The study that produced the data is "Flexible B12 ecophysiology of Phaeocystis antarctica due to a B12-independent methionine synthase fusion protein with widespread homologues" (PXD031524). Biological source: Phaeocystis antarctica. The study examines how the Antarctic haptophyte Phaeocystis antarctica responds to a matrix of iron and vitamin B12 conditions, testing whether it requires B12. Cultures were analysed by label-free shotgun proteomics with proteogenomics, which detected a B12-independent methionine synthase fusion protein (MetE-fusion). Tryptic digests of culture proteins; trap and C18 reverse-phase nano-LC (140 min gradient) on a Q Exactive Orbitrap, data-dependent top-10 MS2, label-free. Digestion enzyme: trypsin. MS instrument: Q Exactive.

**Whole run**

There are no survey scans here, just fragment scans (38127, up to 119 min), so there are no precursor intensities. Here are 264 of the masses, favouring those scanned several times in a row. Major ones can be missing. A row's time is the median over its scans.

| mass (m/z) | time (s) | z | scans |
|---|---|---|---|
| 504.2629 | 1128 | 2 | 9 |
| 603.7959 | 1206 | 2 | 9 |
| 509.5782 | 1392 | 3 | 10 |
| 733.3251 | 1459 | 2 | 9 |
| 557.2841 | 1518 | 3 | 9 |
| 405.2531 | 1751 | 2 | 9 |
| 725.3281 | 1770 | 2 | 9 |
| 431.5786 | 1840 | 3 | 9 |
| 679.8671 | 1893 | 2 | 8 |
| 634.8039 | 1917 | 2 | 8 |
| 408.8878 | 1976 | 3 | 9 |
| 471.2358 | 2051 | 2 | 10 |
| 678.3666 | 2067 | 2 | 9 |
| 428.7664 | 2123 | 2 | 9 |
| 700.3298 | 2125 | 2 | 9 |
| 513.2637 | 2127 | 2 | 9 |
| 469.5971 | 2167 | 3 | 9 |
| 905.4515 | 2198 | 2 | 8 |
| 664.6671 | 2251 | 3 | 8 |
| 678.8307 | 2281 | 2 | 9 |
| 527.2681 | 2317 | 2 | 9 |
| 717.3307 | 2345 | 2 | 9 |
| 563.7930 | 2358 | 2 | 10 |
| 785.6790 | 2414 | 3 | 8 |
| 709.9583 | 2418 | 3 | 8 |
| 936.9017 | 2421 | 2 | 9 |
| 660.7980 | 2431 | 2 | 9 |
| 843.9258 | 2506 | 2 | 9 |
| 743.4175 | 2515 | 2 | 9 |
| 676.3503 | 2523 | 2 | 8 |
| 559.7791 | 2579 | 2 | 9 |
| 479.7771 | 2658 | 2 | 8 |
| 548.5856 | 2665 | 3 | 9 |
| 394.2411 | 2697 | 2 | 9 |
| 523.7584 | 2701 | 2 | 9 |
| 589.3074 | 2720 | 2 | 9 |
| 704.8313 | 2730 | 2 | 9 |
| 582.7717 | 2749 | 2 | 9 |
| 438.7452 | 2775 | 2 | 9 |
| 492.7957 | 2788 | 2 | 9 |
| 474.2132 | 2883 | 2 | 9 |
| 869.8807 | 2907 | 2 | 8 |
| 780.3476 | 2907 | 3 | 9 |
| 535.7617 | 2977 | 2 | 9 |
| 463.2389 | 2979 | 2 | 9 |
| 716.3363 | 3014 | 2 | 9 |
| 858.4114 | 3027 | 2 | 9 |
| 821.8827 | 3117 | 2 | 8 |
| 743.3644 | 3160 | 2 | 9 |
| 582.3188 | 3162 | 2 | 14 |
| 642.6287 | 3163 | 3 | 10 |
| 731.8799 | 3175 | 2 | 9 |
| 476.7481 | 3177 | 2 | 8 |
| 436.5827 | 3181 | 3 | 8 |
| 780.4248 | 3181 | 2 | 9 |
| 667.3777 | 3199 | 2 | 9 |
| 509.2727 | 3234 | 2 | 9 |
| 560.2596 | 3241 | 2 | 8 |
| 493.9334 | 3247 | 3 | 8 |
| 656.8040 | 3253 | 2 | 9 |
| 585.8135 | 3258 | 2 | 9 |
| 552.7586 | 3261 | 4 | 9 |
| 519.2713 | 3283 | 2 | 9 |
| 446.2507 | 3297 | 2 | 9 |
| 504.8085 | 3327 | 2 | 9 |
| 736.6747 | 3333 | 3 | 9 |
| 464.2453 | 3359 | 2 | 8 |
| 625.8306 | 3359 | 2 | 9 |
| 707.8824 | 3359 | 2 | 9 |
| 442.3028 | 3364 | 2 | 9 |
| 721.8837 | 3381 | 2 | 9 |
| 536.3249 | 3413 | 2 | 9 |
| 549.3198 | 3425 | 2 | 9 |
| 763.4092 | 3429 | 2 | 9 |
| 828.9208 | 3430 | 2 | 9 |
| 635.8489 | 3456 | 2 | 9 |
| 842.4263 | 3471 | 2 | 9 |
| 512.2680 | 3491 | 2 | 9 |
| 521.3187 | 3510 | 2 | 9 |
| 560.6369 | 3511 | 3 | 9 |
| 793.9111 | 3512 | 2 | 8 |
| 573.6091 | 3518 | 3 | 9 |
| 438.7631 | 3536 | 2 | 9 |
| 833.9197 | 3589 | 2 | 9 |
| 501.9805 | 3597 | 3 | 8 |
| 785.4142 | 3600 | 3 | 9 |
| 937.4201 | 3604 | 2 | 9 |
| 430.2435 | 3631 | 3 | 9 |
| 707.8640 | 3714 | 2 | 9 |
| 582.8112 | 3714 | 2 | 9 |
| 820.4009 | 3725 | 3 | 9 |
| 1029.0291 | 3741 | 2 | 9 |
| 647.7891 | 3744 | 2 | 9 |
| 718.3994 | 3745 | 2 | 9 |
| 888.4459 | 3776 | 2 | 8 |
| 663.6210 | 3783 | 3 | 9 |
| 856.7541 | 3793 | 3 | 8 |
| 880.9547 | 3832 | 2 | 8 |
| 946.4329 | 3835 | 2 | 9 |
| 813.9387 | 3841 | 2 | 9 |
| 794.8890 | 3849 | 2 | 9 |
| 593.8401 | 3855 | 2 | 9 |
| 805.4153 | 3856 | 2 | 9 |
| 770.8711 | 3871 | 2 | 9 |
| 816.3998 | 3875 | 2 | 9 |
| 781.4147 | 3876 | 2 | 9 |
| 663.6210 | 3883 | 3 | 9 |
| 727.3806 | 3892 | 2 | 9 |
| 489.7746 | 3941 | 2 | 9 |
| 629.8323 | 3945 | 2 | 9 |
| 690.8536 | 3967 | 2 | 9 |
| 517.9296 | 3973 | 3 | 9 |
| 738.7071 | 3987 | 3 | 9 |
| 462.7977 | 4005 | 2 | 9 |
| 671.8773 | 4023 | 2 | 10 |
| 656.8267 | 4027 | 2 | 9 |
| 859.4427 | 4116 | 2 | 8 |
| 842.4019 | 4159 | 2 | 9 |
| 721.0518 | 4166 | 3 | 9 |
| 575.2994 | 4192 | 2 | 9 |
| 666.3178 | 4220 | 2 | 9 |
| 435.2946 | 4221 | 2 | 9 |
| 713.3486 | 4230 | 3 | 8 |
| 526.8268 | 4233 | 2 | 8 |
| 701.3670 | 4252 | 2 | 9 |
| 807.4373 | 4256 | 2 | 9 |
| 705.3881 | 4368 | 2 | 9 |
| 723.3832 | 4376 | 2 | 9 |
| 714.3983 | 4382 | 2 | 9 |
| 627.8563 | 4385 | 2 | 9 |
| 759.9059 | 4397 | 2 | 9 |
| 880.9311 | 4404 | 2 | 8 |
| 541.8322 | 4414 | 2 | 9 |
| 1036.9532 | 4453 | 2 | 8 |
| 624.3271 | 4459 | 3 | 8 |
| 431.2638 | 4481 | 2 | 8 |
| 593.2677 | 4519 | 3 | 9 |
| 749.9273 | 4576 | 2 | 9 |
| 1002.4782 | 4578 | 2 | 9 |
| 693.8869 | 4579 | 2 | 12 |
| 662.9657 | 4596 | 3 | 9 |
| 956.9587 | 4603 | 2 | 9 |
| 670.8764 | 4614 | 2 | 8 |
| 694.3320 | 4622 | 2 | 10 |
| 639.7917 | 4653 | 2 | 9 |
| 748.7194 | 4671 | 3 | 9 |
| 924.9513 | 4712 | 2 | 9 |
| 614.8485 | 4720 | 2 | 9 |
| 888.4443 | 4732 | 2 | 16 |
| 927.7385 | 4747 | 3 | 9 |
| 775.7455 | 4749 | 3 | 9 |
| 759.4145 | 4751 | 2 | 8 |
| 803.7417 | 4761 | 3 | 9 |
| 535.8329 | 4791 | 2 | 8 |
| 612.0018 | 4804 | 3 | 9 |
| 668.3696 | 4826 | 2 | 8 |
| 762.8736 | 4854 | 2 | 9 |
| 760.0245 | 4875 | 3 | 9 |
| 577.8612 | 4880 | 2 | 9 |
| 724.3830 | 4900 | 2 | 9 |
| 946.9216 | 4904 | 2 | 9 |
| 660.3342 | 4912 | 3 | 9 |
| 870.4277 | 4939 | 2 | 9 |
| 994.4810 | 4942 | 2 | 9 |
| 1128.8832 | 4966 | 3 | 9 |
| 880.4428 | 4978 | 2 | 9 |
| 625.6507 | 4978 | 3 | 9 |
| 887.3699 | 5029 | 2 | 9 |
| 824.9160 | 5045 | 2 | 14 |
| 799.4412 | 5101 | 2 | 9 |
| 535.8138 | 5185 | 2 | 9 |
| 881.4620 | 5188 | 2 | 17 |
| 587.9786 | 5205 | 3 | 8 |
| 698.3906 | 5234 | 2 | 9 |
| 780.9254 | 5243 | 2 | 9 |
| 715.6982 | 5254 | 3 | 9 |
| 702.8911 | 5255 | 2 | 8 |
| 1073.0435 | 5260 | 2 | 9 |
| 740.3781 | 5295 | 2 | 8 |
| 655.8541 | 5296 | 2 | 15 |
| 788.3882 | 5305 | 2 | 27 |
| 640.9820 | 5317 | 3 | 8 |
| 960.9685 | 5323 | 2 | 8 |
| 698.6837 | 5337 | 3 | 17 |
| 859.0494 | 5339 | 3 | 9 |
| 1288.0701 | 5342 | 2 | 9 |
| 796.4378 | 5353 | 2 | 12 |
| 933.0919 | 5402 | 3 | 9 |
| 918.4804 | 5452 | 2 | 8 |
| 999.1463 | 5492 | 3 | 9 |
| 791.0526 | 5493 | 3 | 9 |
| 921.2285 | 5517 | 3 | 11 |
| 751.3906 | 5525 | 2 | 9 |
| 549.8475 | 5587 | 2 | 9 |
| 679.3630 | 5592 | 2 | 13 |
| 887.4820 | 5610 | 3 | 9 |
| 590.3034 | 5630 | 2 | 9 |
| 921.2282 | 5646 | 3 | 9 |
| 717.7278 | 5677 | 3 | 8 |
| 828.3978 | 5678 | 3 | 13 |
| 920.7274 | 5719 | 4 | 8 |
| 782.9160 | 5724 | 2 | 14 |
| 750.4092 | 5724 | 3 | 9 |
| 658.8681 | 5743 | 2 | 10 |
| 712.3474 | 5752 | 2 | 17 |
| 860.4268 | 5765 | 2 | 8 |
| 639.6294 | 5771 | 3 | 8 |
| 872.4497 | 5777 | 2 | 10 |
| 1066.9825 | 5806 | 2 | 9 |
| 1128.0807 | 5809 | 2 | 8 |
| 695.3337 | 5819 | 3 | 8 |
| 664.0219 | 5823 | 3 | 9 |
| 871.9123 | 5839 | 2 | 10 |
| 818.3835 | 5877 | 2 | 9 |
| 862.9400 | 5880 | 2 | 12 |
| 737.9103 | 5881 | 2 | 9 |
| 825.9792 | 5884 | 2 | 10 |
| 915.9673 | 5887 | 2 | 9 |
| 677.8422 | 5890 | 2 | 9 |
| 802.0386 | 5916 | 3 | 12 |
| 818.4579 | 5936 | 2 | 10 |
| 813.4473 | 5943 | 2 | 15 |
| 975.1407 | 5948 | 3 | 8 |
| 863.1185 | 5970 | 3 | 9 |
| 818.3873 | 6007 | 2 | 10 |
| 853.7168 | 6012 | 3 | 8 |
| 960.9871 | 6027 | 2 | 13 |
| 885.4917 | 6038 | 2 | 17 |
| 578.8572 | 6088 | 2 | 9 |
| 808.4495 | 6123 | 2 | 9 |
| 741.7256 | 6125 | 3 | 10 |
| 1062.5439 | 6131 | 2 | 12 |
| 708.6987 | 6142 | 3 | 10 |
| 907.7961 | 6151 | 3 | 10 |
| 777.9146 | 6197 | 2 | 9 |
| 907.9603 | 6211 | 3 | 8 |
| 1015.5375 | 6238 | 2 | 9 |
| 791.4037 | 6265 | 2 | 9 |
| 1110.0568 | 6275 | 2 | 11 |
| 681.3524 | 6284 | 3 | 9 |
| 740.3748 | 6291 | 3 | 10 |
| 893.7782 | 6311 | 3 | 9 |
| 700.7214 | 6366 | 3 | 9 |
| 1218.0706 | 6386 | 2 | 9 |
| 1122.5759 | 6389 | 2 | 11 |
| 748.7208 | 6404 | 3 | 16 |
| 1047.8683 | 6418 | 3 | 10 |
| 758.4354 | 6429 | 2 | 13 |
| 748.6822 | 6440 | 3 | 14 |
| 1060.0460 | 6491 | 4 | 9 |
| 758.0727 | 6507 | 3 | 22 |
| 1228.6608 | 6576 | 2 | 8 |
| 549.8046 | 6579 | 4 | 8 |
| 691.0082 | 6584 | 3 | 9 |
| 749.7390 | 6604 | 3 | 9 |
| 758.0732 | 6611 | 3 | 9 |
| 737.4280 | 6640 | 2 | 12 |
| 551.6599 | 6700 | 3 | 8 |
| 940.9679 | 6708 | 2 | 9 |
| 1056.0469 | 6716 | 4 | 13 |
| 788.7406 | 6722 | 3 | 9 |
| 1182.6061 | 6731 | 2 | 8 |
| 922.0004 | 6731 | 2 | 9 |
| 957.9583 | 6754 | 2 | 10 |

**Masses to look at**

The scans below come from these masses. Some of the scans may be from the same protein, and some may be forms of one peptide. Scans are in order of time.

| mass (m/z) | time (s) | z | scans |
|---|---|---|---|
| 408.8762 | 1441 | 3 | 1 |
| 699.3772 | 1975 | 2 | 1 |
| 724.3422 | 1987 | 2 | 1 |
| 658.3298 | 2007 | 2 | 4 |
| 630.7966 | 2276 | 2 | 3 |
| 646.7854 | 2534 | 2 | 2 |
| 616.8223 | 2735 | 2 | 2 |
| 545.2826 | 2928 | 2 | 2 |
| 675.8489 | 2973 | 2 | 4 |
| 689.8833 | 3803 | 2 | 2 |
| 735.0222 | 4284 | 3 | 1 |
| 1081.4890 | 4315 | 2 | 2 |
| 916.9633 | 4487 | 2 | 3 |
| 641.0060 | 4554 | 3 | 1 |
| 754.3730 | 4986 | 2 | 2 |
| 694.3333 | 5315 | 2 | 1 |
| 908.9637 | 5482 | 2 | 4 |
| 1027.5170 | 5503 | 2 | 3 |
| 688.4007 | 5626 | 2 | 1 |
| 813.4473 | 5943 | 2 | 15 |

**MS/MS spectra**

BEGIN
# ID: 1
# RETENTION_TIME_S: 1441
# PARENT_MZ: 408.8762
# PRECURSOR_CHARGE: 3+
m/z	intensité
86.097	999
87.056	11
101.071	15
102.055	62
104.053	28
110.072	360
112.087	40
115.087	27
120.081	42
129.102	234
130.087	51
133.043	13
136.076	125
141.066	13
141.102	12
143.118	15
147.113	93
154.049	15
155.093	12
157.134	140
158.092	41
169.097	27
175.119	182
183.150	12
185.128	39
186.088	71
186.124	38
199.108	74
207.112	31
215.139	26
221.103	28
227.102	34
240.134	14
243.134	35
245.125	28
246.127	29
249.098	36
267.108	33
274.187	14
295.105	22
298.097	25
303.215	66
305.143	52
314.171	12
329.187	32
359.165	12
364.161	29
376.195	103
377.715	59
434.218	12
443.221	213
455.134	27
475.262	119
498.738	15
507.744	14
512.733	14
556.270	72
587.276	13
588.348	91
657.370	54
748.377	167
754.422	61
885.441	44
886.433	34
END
Possible sequences:
1. IPEHC(+57.02)IVNSR, 99%
Identified fragments: y1 at 175.119; y3 at 376.195; y4 at 475.262; y5 at 588.348; y6 at 748.377; y7 at 885.441; y7^2 at 443.221; y8^2 at 507.744; y9^2 at 556.270; y1-NH3 at 158.092; y2-NH3 at 245.125; y3-NH3 at 359.165; y7-H2O^2 at 434.218; y8-H2O^2 at 498.738; a2 at 183.150; int PE-CO at 199.108; int PE at 227.102; int EH-H2O at 249.098; int EH at 267.108; int HC(+57.02) at 298.097; int PEH at 364.161; immonium L/I at 86.097; immonium N at 87.056; immonium E at 102.055; immonium H at 110.072; immonium R-NH3 at 112.087; immonium C(cam) at 133.043

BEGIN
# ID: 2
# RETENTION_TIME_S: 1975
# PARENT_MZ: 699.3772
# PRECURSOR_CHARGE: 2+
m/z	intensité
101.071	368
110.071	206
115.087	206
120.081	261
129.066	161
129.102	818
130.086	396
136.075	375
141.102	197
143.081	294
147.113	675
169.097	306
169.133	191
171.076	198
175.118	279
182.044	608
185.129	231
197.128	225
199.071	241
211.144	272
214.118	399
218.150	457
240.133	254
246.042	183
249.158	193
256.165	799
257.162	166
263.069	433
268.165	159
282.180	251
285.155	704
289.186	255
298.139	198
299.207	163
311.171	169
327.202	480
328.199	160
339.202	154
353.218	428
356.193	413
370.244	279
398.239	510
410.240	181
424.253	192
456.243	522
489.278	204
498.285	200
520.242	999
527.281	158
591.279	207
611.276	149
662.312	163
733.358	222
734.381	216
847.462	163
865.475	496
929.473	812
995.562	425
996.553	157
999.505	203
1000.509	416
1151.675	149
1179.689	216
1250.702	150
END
Possible sequences:
1. AALAAAPVAAAPM(+15.99)EK, 99%
Identified fragments: y1 at 147.113; y4 at 520.242; y5 at 591.279; y6 at 662.312; y7 at 733.358; y9 at 929.473; y10 at 1000.509; b2 at 143.081; b3 at 256.165; b4 at 327.202; b5 at 398.239; y1-H2O at 129.102; y1-NH3 at 130.086; y4-CH4SO at 456.243; y5-CH4SO at 527.281; y9-CH4SO at 865.475; a2 at 115.087; a4 at 299.207; a5 at 370.244; int AAA at 214.118; int AAP at 240.133; int APV at 268.165; int AAAP at 311.171; int AAPV at 339.202; int PVAAA at 410.240

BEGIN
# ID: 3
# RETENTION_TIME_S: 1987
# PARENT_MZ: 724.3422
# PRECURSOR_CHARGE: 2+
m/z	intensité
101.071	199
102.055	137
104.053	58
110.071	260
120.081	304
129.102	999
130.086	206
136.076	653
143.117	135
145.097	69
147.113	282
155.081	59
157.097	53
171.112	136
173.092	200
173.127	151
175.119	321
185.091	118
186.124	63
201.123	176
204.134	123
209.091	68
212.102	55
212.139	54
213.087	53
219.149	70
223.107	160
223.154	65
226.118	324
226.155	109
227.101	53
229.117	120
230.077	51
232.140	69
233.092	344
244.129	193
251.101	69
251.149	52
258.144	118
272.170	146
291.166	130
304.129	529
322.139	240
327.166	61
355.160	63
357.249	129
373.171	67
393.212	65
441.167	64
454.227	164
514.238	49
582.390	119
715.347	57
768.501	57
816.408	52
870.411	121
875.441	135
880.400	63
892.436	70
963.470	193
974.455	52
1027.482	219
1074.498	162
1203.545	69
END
Possible sequences:
1. DKEGFSTEVYSGK selected as M+1, 99%
Identified fragments: y1 at 147.113; y2 at 204.134; y3 at 291.166; y4 at 454.227; y8 at 870.411; y10 at 1074.498; y11 at 1203.545; b2 at 244.129; b3 at 373.171; y1-H2O at 129.102; y1-NH3 at 130.086; y2-H2O at 186.124; b2-H2O at 226.118; b2-NH3 at 227.101; b3-H2O at 355.160; immonium E at 102.055; immonium F at 120.081; immonium Y at 136.076

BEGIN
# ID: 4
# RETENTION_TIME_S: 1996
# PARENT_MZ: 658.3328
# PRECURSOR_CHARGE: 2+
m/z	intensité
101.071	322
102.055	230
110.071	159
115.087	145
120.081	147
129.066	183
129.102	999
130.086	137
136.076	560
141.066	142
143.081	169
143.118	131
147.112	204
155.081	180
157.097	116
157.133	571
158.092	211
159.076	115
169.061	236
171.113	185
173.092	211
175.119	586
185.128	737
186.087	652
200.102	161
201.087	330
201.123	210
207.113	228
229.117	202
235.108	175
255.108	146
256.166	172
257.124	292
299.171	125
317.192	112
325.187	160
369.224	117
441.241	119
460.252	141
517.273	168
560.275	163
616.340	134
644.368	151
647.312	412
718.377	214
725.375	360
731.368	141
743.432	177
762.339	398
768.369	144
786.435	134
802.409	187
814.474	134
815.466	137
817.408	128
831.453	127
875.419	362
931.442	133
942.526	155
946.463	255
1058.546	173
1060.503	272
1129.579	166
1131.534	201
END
Possible sequences:
1. LAAEEADVAAEAR, 90%
Identified fragments: y1 at 175.119; y5 at 517.273; y6 at 616.340; y7 at 731.368; y8 at 802.409; y9 at 931.442; y10 at 1060.503; y11 at 1131.534; b2 at 185.128; b3 at 256.166; y1-NH3 at 158.092; a2 at 157.133; immonium E at 102.055

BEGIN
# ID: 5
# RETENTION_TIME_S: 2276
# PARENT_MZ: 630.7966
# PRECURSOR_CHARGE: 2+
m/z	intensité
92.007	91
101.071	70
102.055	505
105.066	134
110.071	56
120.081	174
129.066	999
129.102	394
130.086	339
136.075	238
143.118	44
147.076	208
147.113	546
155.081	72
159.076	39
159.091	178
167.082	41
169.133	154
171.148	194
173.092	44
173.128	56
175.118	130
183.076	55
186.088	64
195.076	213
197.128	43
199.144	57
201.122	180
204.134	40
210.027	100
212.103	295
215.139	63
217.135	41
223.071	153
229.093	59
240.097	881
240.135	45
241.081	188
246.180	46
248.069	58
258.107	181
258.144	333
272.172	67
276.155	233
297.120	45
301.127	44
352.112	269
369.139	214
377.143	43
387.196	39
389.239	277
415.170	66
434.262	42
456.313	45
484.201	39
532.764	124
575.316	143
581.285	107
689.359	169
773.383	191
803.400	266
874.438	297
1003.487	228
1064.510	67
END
Possible sequences:
1. EQEANNWLEK, 99%
Identified fragments: y1 at 147.113; y2 at 276.155; y3 at 389.239; y4 at 575.316; y5 at 689.359; y6 at 803.400; y7 at 874.438; y8 at 1003.487; b2 at 258.107; y1-H2O at 129.102; y1-NH3 at 130.086; y2-H2O at 258.144; b2-H2O at 240.097; b2-NH3 at 241.081; b3-H2O at 369.139; a1 at 102.055; int AN at 186.088; int NN at 229.093; int NW at 301.127; int NNW at 415.170; immonium Q at 101.071; immonium W at 159.091

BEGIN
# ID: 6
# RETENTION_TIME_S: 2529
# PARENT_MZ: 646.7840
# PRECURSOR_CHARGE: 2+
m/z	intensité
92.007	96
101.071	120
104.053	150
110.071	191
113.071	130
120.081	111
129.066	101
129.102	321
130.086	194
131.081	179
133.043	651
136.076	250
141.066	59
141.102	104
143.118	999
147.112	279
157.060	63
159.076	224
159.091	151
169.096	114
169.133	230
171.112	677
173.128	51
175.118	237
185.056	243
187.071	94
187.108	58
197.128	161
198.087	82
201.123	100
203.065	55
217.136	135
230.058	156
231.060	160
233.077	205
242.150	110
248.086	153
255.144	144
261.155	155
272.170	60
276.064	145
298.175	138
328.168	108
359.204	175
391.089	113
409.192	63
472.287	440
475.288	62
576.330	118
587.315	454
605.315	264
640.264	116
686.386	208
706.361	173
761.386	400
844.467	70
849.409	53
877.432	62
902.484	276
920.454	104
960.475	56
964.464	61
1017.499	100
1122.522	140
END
Possible sequences:
1. C(+57.02)DPAGYYVGYK, 90%
Identified fragments: y1 at 147.112; y7 at 849.409; y8 at 920.454; y9 at 1017.499; b2 at 276.064; y1-H2O at 129.102; y1-NH3 at 130.086; a1 at 133.043; immonium Y at 136.076
Looks chimeric with: GTGGEHTPIGADGTVDISPR [z=3] - b2 at 159.076; y1 at 175.118; y2 at 272.170; y3 at 359.204; y4 at 472.287; y5 at 587.315; b7 at 640.264; y6 at 686.386

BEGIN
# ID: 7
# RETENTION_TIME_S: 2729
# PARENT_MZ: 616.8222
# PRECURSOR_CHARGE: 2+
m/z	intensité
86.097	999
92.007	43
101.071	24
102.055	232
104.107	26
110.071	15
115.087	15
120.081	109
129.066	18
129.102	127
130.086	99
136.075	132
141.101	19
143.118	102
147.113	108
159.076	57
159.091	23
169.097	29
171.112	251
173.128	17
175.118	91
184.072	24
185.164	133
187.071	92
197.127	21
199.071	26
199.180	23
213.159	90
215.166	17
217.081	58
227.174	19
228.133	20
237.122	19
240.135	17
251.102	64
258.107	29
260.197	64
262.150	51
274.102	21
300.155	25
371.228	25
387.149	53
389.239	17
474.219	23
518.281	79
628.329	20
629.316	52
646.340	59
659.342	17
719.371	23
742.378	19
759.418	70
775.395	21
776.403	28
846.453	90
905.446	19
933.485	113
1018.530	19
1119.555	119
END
Possible sequences:
1. LGESSLQEELK, 99%
Identified fragments: y1 at 147.113; y2 at 260.197; y3 at 389.239; y4 at 518.281; y5 at 646.340; y6 at 759.418; y7 at 846.453; y8 at 933.485; y10 at 1119.555; b2 at 171.112; b3 at 300.155; b5 at 474.219; y1-H2O at 129.102; y1-NH3 at 130.086; y3-H2O at 371.228; y5-H2O at 628.329; y5-NH3 at 629.316; a2 at 143.118; int GE-CO at 159.076; int GE at 187.071; int ES-H2O at 199.071; int ES at 217.081; int QE at 258.107; int GES at 274.102; int QEE at 387.149; immonium L/I at 86.097; immonium Q at 101.071; immonium E at 102.055

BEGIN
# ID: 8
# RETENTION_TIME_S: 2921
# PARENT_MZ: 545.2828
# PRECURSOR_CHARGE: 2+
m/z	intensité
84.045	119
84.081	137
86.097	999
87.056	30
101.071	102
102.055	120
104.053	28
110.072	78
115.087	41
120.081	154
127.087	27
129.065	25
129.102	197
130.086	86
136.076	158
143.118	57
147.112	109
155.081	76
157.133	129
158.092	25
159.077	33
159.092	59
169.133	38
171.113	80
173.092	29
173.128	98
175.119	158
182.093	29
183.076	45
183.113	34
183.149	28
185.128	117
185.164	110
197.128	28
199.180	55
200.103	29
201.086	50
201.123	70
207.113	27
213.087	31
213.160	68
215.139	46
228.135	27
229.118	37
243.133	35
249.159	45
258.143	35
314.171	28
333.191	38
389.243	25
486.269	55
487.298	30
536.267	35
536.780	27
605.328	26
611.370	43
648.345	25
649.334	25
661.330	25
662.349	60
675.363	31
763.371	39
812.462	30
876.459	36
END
Possible sequences:
1. QAEVSWLEK, 95%
Identified fragments: y1 at 147.112; y3 at 389.243; y5 at 662.349; b2 at 200.103; y1-H2O at 129.102; y1-NH3 at 130.086; y2-H2O at 258.143; b2-H2O at 182.093; b2-NH3 at 183.076; a1 at 101.071; precursor-H2O^2 at 536.267; precursor-NH3^2 at 536.780; int VSWL at 486.269; immonium E-H2O at 84.045; immonium K-NH3 at 84.081; immonium L/I at 86.097; immonium E at 102.055; immonium W at 159.092

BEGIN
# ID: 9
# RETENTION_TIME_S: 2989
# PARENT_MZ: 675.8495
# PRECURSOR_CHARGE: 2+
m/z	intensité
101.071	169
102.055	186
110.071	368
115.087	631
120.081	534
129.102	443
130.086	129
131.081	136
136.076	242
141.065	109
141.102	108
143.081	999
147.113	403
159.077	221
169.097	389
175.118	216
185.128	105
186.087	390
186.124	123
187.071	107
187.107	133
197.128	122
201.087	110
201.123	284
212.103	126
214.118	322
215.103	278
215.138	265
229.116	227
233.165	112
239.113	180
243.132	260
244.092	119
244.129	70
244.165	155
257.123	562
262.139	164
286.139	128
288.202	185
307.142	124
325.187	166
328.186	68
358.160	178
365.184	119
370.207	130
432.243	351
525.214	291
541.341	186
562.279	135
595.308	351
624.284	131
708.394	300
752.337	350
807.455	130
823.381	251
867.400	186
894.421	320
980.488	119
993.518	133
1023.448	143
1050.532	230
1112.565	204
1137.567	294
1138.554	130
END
Possible sequences:
1. AAASGGEVLYGLDK, 99%
Identified fragments: y1 at 147.113; y2 at 262.139; y4 at 432.243; y5 at 595.308; y6 at 708.394; y7 at 807.455; y9 at 993.518; y10 at 1050.532; y11 at 1137.567; b2 at 143.081; b3 at 214.118; y1-H2O at 129.102; y1-NH3 at 130.086; y2-H2O at 244.129; a2 at 115.087; a3 at 186.124; int GGE at 244.092; int GEV at 286.139; immonium E at 102.055; immonium Y at 136.076

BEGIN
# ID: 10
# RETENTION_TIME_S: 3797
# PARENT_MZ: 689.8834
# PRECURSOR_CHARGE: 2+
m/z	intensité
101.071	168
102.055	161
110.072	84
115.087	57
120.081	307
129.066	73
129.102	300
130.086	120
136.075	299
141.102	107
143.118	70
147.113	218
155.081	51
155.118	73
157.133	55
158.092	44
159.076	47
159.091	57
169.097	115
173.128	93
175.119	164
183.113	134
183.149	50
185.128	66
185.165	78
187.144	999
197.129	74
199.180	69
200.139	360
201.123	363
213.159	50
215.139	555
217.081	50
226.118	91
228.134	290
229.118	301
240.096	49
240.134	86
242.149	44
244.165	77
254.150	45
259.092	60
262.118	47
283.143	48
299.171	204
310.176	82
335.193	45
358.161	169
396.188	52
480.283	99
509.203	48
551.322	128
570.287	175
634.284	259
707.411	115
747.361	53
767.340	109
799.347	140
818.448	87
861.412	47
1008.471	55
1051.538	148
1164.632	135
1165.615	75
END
Possible sequences:
1. TILSEQGVAGLYK, 99%
Identified fragments: y1 at 147.113; y2 at 310.176; y4 at 480.283; y5 at 551.322; y7 at 707.411; y10 at 1051.538; y11 at 1164.632; b2 at 215.139; y1-H2O at 129.102; y1-NH3 at 130.086; y8-NH3 at 818.448; b2-H2O at 197.129; a2 at 187.144; int GVA at 228.134; int AGL at 242.149; immonium Q at 101.071; immonium E at 102.055; immonium Y at 136.075

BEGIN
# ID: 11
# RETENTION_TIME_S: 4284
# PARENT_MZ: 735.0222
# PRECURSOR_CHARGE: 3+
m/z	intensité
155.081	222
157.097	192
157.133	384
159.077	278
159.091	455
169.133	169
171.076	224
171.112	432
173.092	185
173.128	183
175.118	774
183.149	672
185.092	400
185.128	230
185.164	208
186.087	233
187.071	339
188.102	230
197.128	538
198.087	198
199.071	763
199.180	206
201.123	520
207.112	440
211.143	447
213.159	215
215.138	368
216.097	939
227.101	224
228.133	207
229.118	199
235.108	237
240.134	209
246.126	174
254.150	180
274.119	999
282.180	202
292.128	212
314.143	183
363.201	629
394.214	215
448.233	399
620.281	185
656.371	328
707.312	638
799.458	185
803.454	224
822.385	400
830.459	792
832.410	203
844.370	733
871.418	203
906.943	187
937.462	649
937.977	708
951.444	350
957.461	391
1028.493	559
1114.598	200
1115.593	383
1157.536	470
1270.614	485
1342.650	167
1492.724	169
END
Possible sequences:
1. FSGVAGTNQALEALHSGDC(+57.02)LR, 99%
Identified fragments: y1 at 175.118; y3 at 448.233; y5 at 620.281; y6 at 707.312; y7 at 844.370; y8 at 957.461; y9 at 1028.493; y10 at 1157.536; y11 at 1270.614; y16^2 at 871.418; y17^2 at 906.943; b2 at 235.108; b3 at 292.128; b3-H2O at 274.119; b14-NH3 at 1342.650; a2 at 207.112; int GVA at 228.133; int NQA at 314.143

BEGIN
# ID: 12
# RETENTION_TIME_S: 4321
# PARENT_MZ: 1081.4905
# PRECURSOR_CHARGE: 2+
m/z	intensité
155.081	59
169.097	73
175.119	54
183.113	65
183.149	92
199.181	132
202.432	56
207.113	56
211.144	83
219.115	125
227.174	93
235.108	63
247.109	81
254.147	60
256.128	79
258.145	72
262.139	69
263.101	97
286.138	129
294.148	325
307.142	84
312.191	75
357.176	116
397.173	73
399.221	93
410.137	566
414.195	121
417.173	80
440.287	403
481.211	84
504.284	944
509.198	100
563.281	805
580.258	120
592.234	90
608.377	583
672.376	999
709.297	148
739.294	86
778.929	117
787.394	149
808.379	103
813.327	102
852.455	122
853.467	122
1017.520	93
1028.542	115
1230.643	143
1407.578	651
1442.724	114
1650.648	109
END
Possible sequences:
1. LLGDIENPEEDEVEC(+57.02)LC(+57.02)K, 99%
Identified fragments: y2 at 307.142; y4 at 580.258; y5 at 709.297; y6 at 808.379; y11 at 1407.578; y13 at 1650.648; b2 at 227.174; b4 at 399.221; b8 at 852.455; a2 at 199.181

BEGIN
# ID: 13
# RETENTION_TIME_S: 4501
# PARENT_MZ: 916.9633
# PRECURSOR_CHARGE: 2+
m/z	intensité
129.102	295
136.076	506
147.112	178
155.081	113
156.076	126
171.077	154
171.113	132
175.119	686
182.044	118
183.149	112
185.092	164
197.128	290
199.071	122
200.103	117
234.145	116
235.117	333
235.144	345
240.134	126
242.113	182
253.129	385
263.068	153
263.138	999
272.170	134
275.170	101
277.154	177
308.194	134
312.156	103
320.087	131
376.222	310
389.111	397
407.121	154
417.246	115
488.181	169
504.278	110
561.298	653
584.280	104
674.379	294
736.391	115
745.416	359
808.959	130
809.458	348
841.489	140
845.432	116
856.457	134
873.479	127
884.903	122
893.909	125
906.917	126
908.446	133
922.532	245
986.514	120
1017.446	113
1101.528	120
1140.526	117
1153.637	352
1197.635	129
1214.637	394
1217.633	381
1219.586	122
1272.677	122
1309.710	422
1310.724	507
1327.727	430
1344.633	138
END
Possible sequences:
1. DM(+15.99)GSVLNNIQALGSAAQK, 99%
Identified fragments: y1 at 147.112; y2 at 275.170; y4 at 417.246; y5 at 504.278; y6 at 561.298; y7 at 674.379; y8 at 745.416; y9 at 873.479; y12 at 1214.637; y13 at 1327.727; b2 at 263.068; b3 at 320.087; b4 at 407.121; y1-H2O at 129.102; y9-NH3 at 856.457; y13-H2O at 1309.710; b2-CH4SO at 199.071; b4-H2O at 389.111; b5-H2O at 488.181; precursor-NH3^2 at 908.446; y13-H2O iso1 at 1310.724

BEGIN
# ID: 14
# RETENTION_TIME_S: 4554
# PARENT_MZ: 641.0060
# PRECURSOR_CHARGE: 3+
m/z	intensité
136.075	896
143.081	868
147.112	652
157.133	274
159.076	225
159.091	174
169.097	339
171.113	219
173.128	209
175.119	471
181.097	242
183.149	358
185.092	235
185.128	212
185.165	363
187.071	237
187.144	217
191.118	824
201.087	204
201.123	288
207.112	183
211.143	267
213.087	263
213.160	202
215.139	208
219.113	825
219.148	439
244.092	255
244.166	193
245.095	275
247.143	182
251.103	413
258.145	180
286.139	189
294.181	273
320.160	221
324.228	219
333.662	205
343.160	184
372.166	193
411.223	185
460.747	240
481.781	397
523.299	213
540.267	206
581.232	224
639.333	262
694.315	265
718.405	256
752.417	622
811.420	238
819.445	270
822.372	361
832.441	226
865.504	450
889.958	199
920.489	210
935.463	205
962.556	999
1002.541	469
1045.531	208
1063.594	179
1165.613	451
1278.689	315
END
Against scan 9, the neutral mass is about 570.31 Da heavier. Shared peaks include that scan's b2 and y1. Moved by the same mass: that scan's y2 to 832.441 (y7 here), y4 to 1002.541 (y9 here), y5 to 1165.613 (y10 here), y6 to 1278.689 (y11 here).
Possible sequences:
1. AAASGGEVLYGLDKELAEK, 90%
Identified fragments: y1 at 147.112; y7 at 832.441; y9 at 1002.541; y10 at 1165.613; y11 at 1278.689; y17^2 at 889.958; b2 at 143.081; y2-H2O at 258.145; int GGE at 244.092; int GEV at 286.139; int GGEV at 343.160; immonium Y at 136.075
Looks chimeric with: AFTPLLVETYK [z=2] - b2 at 219.113; b3 at 320.160; y3 at 411.223; y4 at 540.267; y5 at 639.333; y6 at 752.417; y7 at 865.504; y8 at 962.556; y9 at 1063.594

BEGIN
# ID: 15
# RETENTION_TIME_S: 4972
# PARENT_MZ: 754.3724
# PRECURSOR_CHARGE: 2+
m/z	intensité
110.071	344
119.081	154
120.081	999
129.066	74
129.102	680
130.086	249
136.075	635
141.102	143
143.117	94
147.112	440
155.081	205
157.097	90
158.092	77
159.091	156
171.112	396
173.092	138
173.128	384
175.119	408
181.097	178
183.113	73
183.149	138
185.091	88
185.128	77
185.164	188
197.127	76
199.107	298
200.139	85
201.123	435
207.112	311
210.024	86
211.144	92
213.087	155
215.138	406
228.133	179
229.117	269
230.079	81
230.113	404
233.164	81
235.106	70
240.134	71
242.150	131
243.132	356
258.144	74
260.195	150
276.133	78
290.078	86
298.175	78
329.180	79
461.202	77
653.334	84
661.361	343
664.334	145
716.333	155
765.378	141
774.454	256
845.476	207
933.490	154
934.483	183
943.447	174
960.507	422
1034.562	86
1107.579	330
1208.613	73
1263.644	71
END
Possible sequences:
1. DSPTFDALNALTSR, 99%
Identified fragments: y1 at 175.119; y6 at 661.361; y7 at 774.454; y8 at 845.476; y9 at 960.507; y10 at 1107.579; y11 at 1208.613; y12^2 at 653.334; y1-NH3 at 158.092; int PTFD at 461.202; immonium F at 120.081

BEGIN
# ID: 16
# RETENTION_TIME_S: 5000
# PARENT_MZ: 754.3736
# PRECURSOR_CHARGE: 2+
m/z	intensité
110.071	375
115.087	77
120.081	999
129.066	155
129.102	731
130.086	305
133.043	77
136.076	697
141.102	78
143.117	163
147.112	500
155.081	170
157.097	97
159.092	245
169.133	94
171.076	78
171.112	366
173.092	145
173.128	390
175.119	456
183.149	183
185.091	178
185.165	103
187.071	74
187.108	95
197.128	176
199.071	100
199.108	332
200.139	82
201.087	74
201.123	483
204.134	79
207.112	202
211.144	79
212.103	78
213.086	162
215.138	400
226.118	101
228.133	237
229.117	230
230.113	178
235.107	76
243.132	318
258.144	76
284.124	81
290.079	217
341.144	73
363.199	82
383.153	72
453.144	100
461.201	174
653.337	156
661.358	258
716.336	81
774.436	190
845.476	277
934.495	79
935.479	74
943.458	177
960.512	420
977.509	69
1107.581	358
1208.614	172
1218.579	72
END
Same precursor as scan 15 and at about the same time. Shared peaks include that scan's y1, y6, y7, y8, y9, y10, y11 and y12^2.
Possible sequences:
1. DSPTFDALNALTSR, 99%
Identified fragments: y1 at 175.119; y3 at 363.199; y6 at 661.358; y7 at 774.436; y8 at 845.476; y9 at 960.512; y10 at 1107.581; y11 at 1208.614; y12^2 at 653.337; b4-H2O at 383.153; int PTFD at 461.201; immonium F at 120.081

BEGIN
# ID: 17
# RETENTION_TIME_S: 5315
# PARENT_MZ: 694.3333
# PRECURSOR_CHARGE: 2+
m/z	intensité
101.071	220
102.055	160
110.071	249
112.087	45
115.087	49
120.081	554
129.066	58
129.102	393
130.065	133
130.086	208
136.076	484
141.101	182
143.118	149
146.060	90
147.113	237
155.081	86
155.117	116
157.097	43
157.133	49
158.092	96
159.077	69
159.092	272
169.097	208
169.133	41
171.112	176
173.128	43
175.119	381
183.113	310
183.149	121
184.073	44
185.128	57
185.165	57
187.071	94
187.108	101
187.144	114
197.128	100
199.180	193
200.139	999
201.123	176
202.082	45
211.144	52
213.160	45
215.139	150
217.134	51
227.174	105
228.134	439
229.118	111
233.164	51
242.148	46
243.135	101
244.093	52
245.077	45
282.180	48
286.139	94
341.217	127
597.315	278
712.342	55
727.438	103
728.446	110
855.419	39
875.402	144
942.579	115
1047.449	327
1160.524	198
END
Possible sequences:
1. NLIGDYDGAFFR, 99%
Identified fragments: y1 at 175.119; y5 at 597.315; y6 at 712.342; y7 at 875.402; y9 at 1047.449; y10 at 1160.524; b2 at 228.134; b3 at 341.217; y1-NH3 at 158.092; a2 at 200.139; int GA-CO at 101.071; int GA at 129.066; int IG-CO at 143.118; int IG at 171.112; int LI-CO at 199.180; int LI at 227.174; int DGA at 244.093; int IGD at 286.139; immonium R-NH3 at 112.087; immonium F at 120.081; immonium Y at 136.076

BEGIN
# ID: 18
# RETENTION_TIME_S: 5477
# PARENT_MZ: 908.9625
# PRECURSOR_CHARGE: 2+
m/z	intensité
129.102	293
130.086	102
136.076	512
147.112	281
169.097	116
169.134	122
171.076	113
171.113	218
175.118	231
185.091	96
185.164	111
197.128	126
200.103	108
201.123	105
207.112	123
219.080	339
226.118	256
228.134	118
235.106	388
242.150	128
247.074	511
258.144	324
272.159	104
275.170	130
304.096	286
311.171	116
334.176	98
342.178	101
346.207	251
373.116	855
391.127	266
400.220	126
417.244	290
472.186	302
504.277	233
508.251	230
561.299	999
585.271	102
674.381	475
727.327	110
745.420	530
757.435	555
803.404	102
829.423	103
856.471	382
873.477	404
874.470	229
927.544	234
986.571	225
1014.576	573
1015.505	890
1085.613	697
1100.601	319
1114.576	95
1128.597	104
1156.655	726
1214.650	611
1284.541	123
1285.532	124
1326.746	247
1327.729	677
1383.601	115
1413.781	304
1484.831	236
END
Relative to scan 13, this peptide measures about 16.00 Da lighter. Shared peaks include scan 13's y4, y5, y6, y7, y8, y9, y12 and y13. Shifted by that mass: scan 13's b2 to 247.074, b4 to 391.127.
Possible sequences:
1. DMGSVLNNIQALGSAAQK, 99%
Identified fragments: y1 at 147.112; y2 at 275.170; y3 at 346.207; y4 at 417.244; y5 at 504.277; y6 at 561.299; y7 at 674.381; y8 at 745.420; y9 at 873.477; y10 at 986.571; y11 at 1100.601; y12 at 1214.650; y13 at 1327.729; b2 at 247.074; b3 at 304.096; b4 at 391.127; y1-H2O at 129.102; y1-NH3 at 130.086; y2-NH3 at 258.144; y4-NH3 at 400.220; b4-H2O at 373.116; b5-H2O at 472.186; b6-H2O at 585.271; a2 at 219.080; int LG at 171.113; int QA at 200.103; int LN at 228.134; int IQ at 242.150; int LNN at 342.178
Looks chimeric with: YAVASGLAASAVPALVMAR [z=2] - y1 at 175.118; b2 at 235.106; b3 at 334.176; y7 at 757.435; y9 at 927.544; y10 at 1014.576; y11 at 1085.613; y12 at 1156.655; y14 at 1326.746; y15 at 1413.781; y16 at 1484.831

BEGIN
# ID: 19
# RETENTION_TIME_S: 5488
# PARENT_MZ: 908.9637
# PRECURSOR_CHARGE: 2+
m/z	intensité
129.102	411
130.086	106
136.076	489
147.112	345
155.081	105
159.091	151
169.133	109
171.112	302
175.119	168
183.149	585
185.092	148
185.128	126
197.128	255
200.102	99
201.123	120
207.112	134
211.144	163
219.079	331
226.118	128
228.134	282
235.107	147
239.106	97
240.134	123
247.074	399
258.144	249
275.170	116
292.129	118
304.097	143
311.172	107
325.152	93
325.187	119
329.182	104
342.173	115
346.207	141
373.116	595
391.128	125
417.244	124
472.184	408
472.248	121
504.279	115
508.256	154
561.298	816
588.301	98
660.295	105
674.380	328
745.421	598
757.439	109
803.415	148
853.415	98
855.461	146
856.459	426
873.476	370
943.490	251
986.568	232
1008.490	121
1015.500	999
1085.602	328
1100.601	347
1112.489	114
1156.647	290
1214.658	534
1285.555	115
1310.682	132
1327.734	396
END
The same precursor as scan 18 and at about the same time. Shared peaks include scan 18's y6, y7, y8, y9, y10, y11, y12 and y13.
Possible sequences:
1. DMGSVLNNIQALGSAAQK, 99%
Identified fragments: y1 at 147.112; y2 at 275.170; y3 at 346.207; y4 at 417.244; y5 at 504.279; y6 at 561.298; y7 at 674.380; y8 at 745.421; y9 at 873.476; y10 at 986.568; y11 at 1100.601; y12 at 1214.658; y13 at 1327.734; b2 at 247.074; b3 at 304.097; b4 at 391.128; y1-H2O at 129.102; y1-NH3 at 130.086; y2-NH3 at 258.144; y3-NH3 at 329.182; y9-H2O at 855.461; y9-NH3 at 856.459; b4-H2O at 373.116; b5-H2O at 472.184; a2 at 219.079; int LG at 171.112; int AL at 185.128; int QA at 200.102; int LN at 228.134

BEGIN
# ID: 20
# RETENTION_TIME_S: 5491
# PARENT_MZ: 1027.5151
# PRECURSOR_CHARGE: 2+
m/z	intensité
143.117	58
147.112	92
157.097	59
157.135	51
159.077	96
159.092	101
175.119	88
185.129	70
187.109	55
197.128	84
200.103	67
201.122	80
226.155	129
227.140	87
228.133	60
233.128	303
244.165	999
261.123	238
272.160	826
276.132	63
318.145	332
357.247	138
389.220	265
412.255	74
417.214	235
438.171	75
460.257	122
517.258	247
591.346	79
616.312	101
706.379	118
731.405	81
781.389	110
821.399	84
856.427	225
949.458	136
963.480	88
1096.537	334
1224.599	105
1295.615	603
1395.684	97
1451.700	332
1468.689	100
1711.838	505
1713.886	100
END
Possible sequences:
1. TGLAPYGVAQFQDDSFLPK, 99%
Identified fragments: y1 at 147.112; y2 at 244.165; y3 at 357.247; y5 at 591.346; y6 at 706.379; y7 at 821.399; y8 at 949.458; y9 at 1096.537; y10 at 1224.599; y11 at 1295.615; y13 at 1451.700; y15 at 1711.838; y15^2 at 856.427; b2 at 159.077; b3 at 272.160; y2-H2O at 226.155; y2-NH3 at 227.140; int GV at 157.097; int LA-CO at 157.135; int LA at 185.129; int AQ at 200.103; int GVA at 228.133; int PY-CO at 233.128; int PY at 261.123; int QF at 276.132; int PYG at 318.145; int PYGV at 417.214; int PYGVAQ at 616.312

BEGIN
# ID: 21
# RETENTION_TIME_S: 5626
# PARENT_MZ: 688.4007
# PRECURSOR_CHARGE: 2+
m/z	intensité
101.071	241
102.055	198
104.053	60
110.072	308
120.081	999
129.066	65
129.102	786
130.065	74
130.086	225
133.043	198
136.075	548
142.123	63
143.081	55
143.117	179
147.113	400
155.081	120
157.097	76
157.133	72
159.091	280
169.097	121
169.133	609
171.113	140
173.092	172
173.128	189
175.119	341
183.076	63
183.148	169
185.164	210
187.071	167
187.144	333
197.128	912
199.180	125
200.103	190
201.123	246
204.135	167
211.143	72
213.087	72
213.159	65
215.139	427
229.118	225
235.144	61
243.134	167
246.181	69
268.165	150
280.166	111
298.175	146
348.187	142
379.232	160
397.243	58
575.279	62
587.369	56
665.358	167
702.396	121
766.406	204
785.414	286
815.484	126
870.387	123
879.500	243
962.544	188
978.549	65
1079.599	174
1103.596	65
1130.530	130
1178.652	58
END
Possible sequences:
1. LTAQFLDLDIVK, 90%
Identified fragments: y1 at 147.113; y2 at 246.181; y5 at 587.369; y6 at 702.396; y7 at 815.484; y8 at 962.544; b2 at 215.139; y1-H2O at 129.102; y1-NH3 at 130.086; b2-H2O at 197.128; b3-H2O at 268.165; a2 at 187.144; immonium Q at 101.071; immonium F at 120.081

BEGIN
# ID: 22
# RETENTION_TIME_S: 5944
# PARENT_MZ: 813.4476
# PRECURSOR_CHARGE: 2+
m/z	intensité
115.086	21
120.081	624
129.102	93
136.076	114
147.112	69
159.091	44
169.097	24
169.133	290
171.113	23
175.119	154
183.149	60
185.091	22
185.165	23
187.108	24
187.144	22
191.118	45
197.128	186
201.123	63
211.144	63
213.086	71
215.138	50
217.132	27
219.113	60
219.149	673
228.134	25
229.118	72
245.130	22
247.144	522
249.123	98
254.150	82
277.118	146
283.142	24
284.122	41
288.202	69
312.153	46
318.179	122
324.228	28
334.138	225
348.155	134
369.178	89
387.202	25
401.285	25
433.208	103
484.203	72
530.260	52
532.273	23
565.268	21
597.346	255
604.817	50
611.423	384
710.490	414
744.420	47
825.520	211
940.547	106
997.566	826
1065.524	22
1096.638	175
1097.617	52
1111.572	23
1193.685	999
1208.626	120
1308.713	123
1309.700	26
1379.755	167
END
Possible sequences: none found

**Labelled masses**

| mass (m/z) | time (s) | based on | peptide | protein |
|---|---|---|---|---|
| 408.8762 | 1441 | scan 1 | IPEHC(+57.02)IVNSR | Uncharacterized protein (A0A7S0HPY3) |
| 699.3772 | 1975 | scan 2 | AALAAAPVAAAPM(+15.99)EK | Glucose-6-phosphate 1-dehydrogenase (A0A7S0HDL4) |
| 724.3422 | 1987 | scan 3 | DKEGFSTEVYSGK selected as M+1 | Translocon-associated protein subunit alpha (A0A7S0EDI2) |
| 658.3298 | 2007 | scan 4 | LAAEEADVAAEAR | Uncharacterized protein (A0A7S0I2T7) |
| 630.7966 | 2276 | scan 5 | EQEANNWLEK | Proteasome subunit alpha type (A0A7S0I597) |
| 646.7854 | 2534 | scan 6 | C(+57.02)DPAGYYVGYK | Proteasome subunit alpha type (A0A7S0I597) |
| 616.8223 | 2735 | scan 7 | LGESSLQEELK | Calponin-homology (CH) domain-containing protein (A0A7S0EBS0) |
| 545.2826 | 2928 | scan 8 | QAEVSWLEK | Uncharacterized protein (A0A7S0EJT5) |
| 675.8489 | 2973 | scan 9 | AAASGGEVLYGLDK | Calponin-homology (CH) domain-containing protein (A0A7S0EBS0) |
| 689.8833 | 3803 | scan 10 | TILSEQGVAGLYK | Mitochondrial carrier protein (A0A7S0E9M4) |
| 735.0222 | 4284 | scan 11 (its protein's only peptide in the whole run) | FSGVAGTNQALEALHSGDC(+57.02)LR | S-(hydroxymethyl)glutathione dehydrogenase (A0A7S0I671) (rests on one peptide) |
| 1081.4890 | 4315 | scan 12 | LLGDIENPEEDEVEC(+57.02)LC(+57.02)K | MIF4G domain-containing protein (A0A7S0HFH4) |
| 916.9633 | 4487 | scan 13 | DM(+15.99)GSVLNNIQALGSAAQK | Calponin-homology (CH) domain-containing protein (A0A7S0EBS0) |
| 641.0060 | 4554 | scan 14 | AAASGGEVLYGLDKELAEK | Calponin-homology (CH) domain-containing protein (A0A7S0EBS0) |
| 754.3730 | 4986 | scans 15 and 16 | DSPTFDALNALTSR | Glucose-6-phosphate 1-dehydrogenase (A0A7S0HDL4) |
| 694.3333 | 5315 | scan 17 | NLIGDYDGAFFR | Uncharacterized protein (A0A7S0HPY3) |
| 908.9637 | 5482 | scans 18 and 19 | DMGSVLNNIQALGSAAQK | Calponin-homology (CH) domain-containing protein (A0A7S0EBS0) |
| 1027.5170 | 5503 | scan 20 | TGLAPYGVAQFQDDSFLPK | Uncharacterized protein (A0A7S0HPY3) |
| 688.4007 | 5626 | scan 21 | LTAQFLDLDIVK | MIF4G domain-containing protein (A0A7S0HFH4) |
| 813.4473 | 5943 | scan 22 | unassigned | - |

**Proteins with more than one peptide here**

- Scans 1, 17 and 20: 3 peptides of Uncharacterized protein (PANT1444_LOCUS11002, A0A7S0HPY3). These scans cover residues 179-188, 199-210 and 314-332 of its 361 residues.
- Scans 2, 15 and 16: 2 peptides of Glucose-6-phosphate 1-dehydrogenase (PANT1444_LOCUS2282, A0A7S0HDL4). These scans cover residues 53-67 and 259-272 of its 681 residues.
- Scans 5 and 6: 2 peptides of Proteasome subunit alpha type (PANT1444_LOCUS21007, A0A7S0I597). These scans cover residues 175-185 and 193-202 of its 277 residues.
- Scans 7, 9, 13, 14, 18 and 19: 4 peptides of Calponin-homology (CH) domain-containing protein (PANT1444_LOCUS6584, A0A7S0EBS0). These scans cover residues 47-65, 90-100 and 161-178 of its 533 residues.
- Scans 12 and 21: 2 peptides of MIF4G domain-containing protein (PANT1444_LOCUS5558, A0A7S0HFH4). These scans cover residues 105-116 and 245-262 of its 359 residues.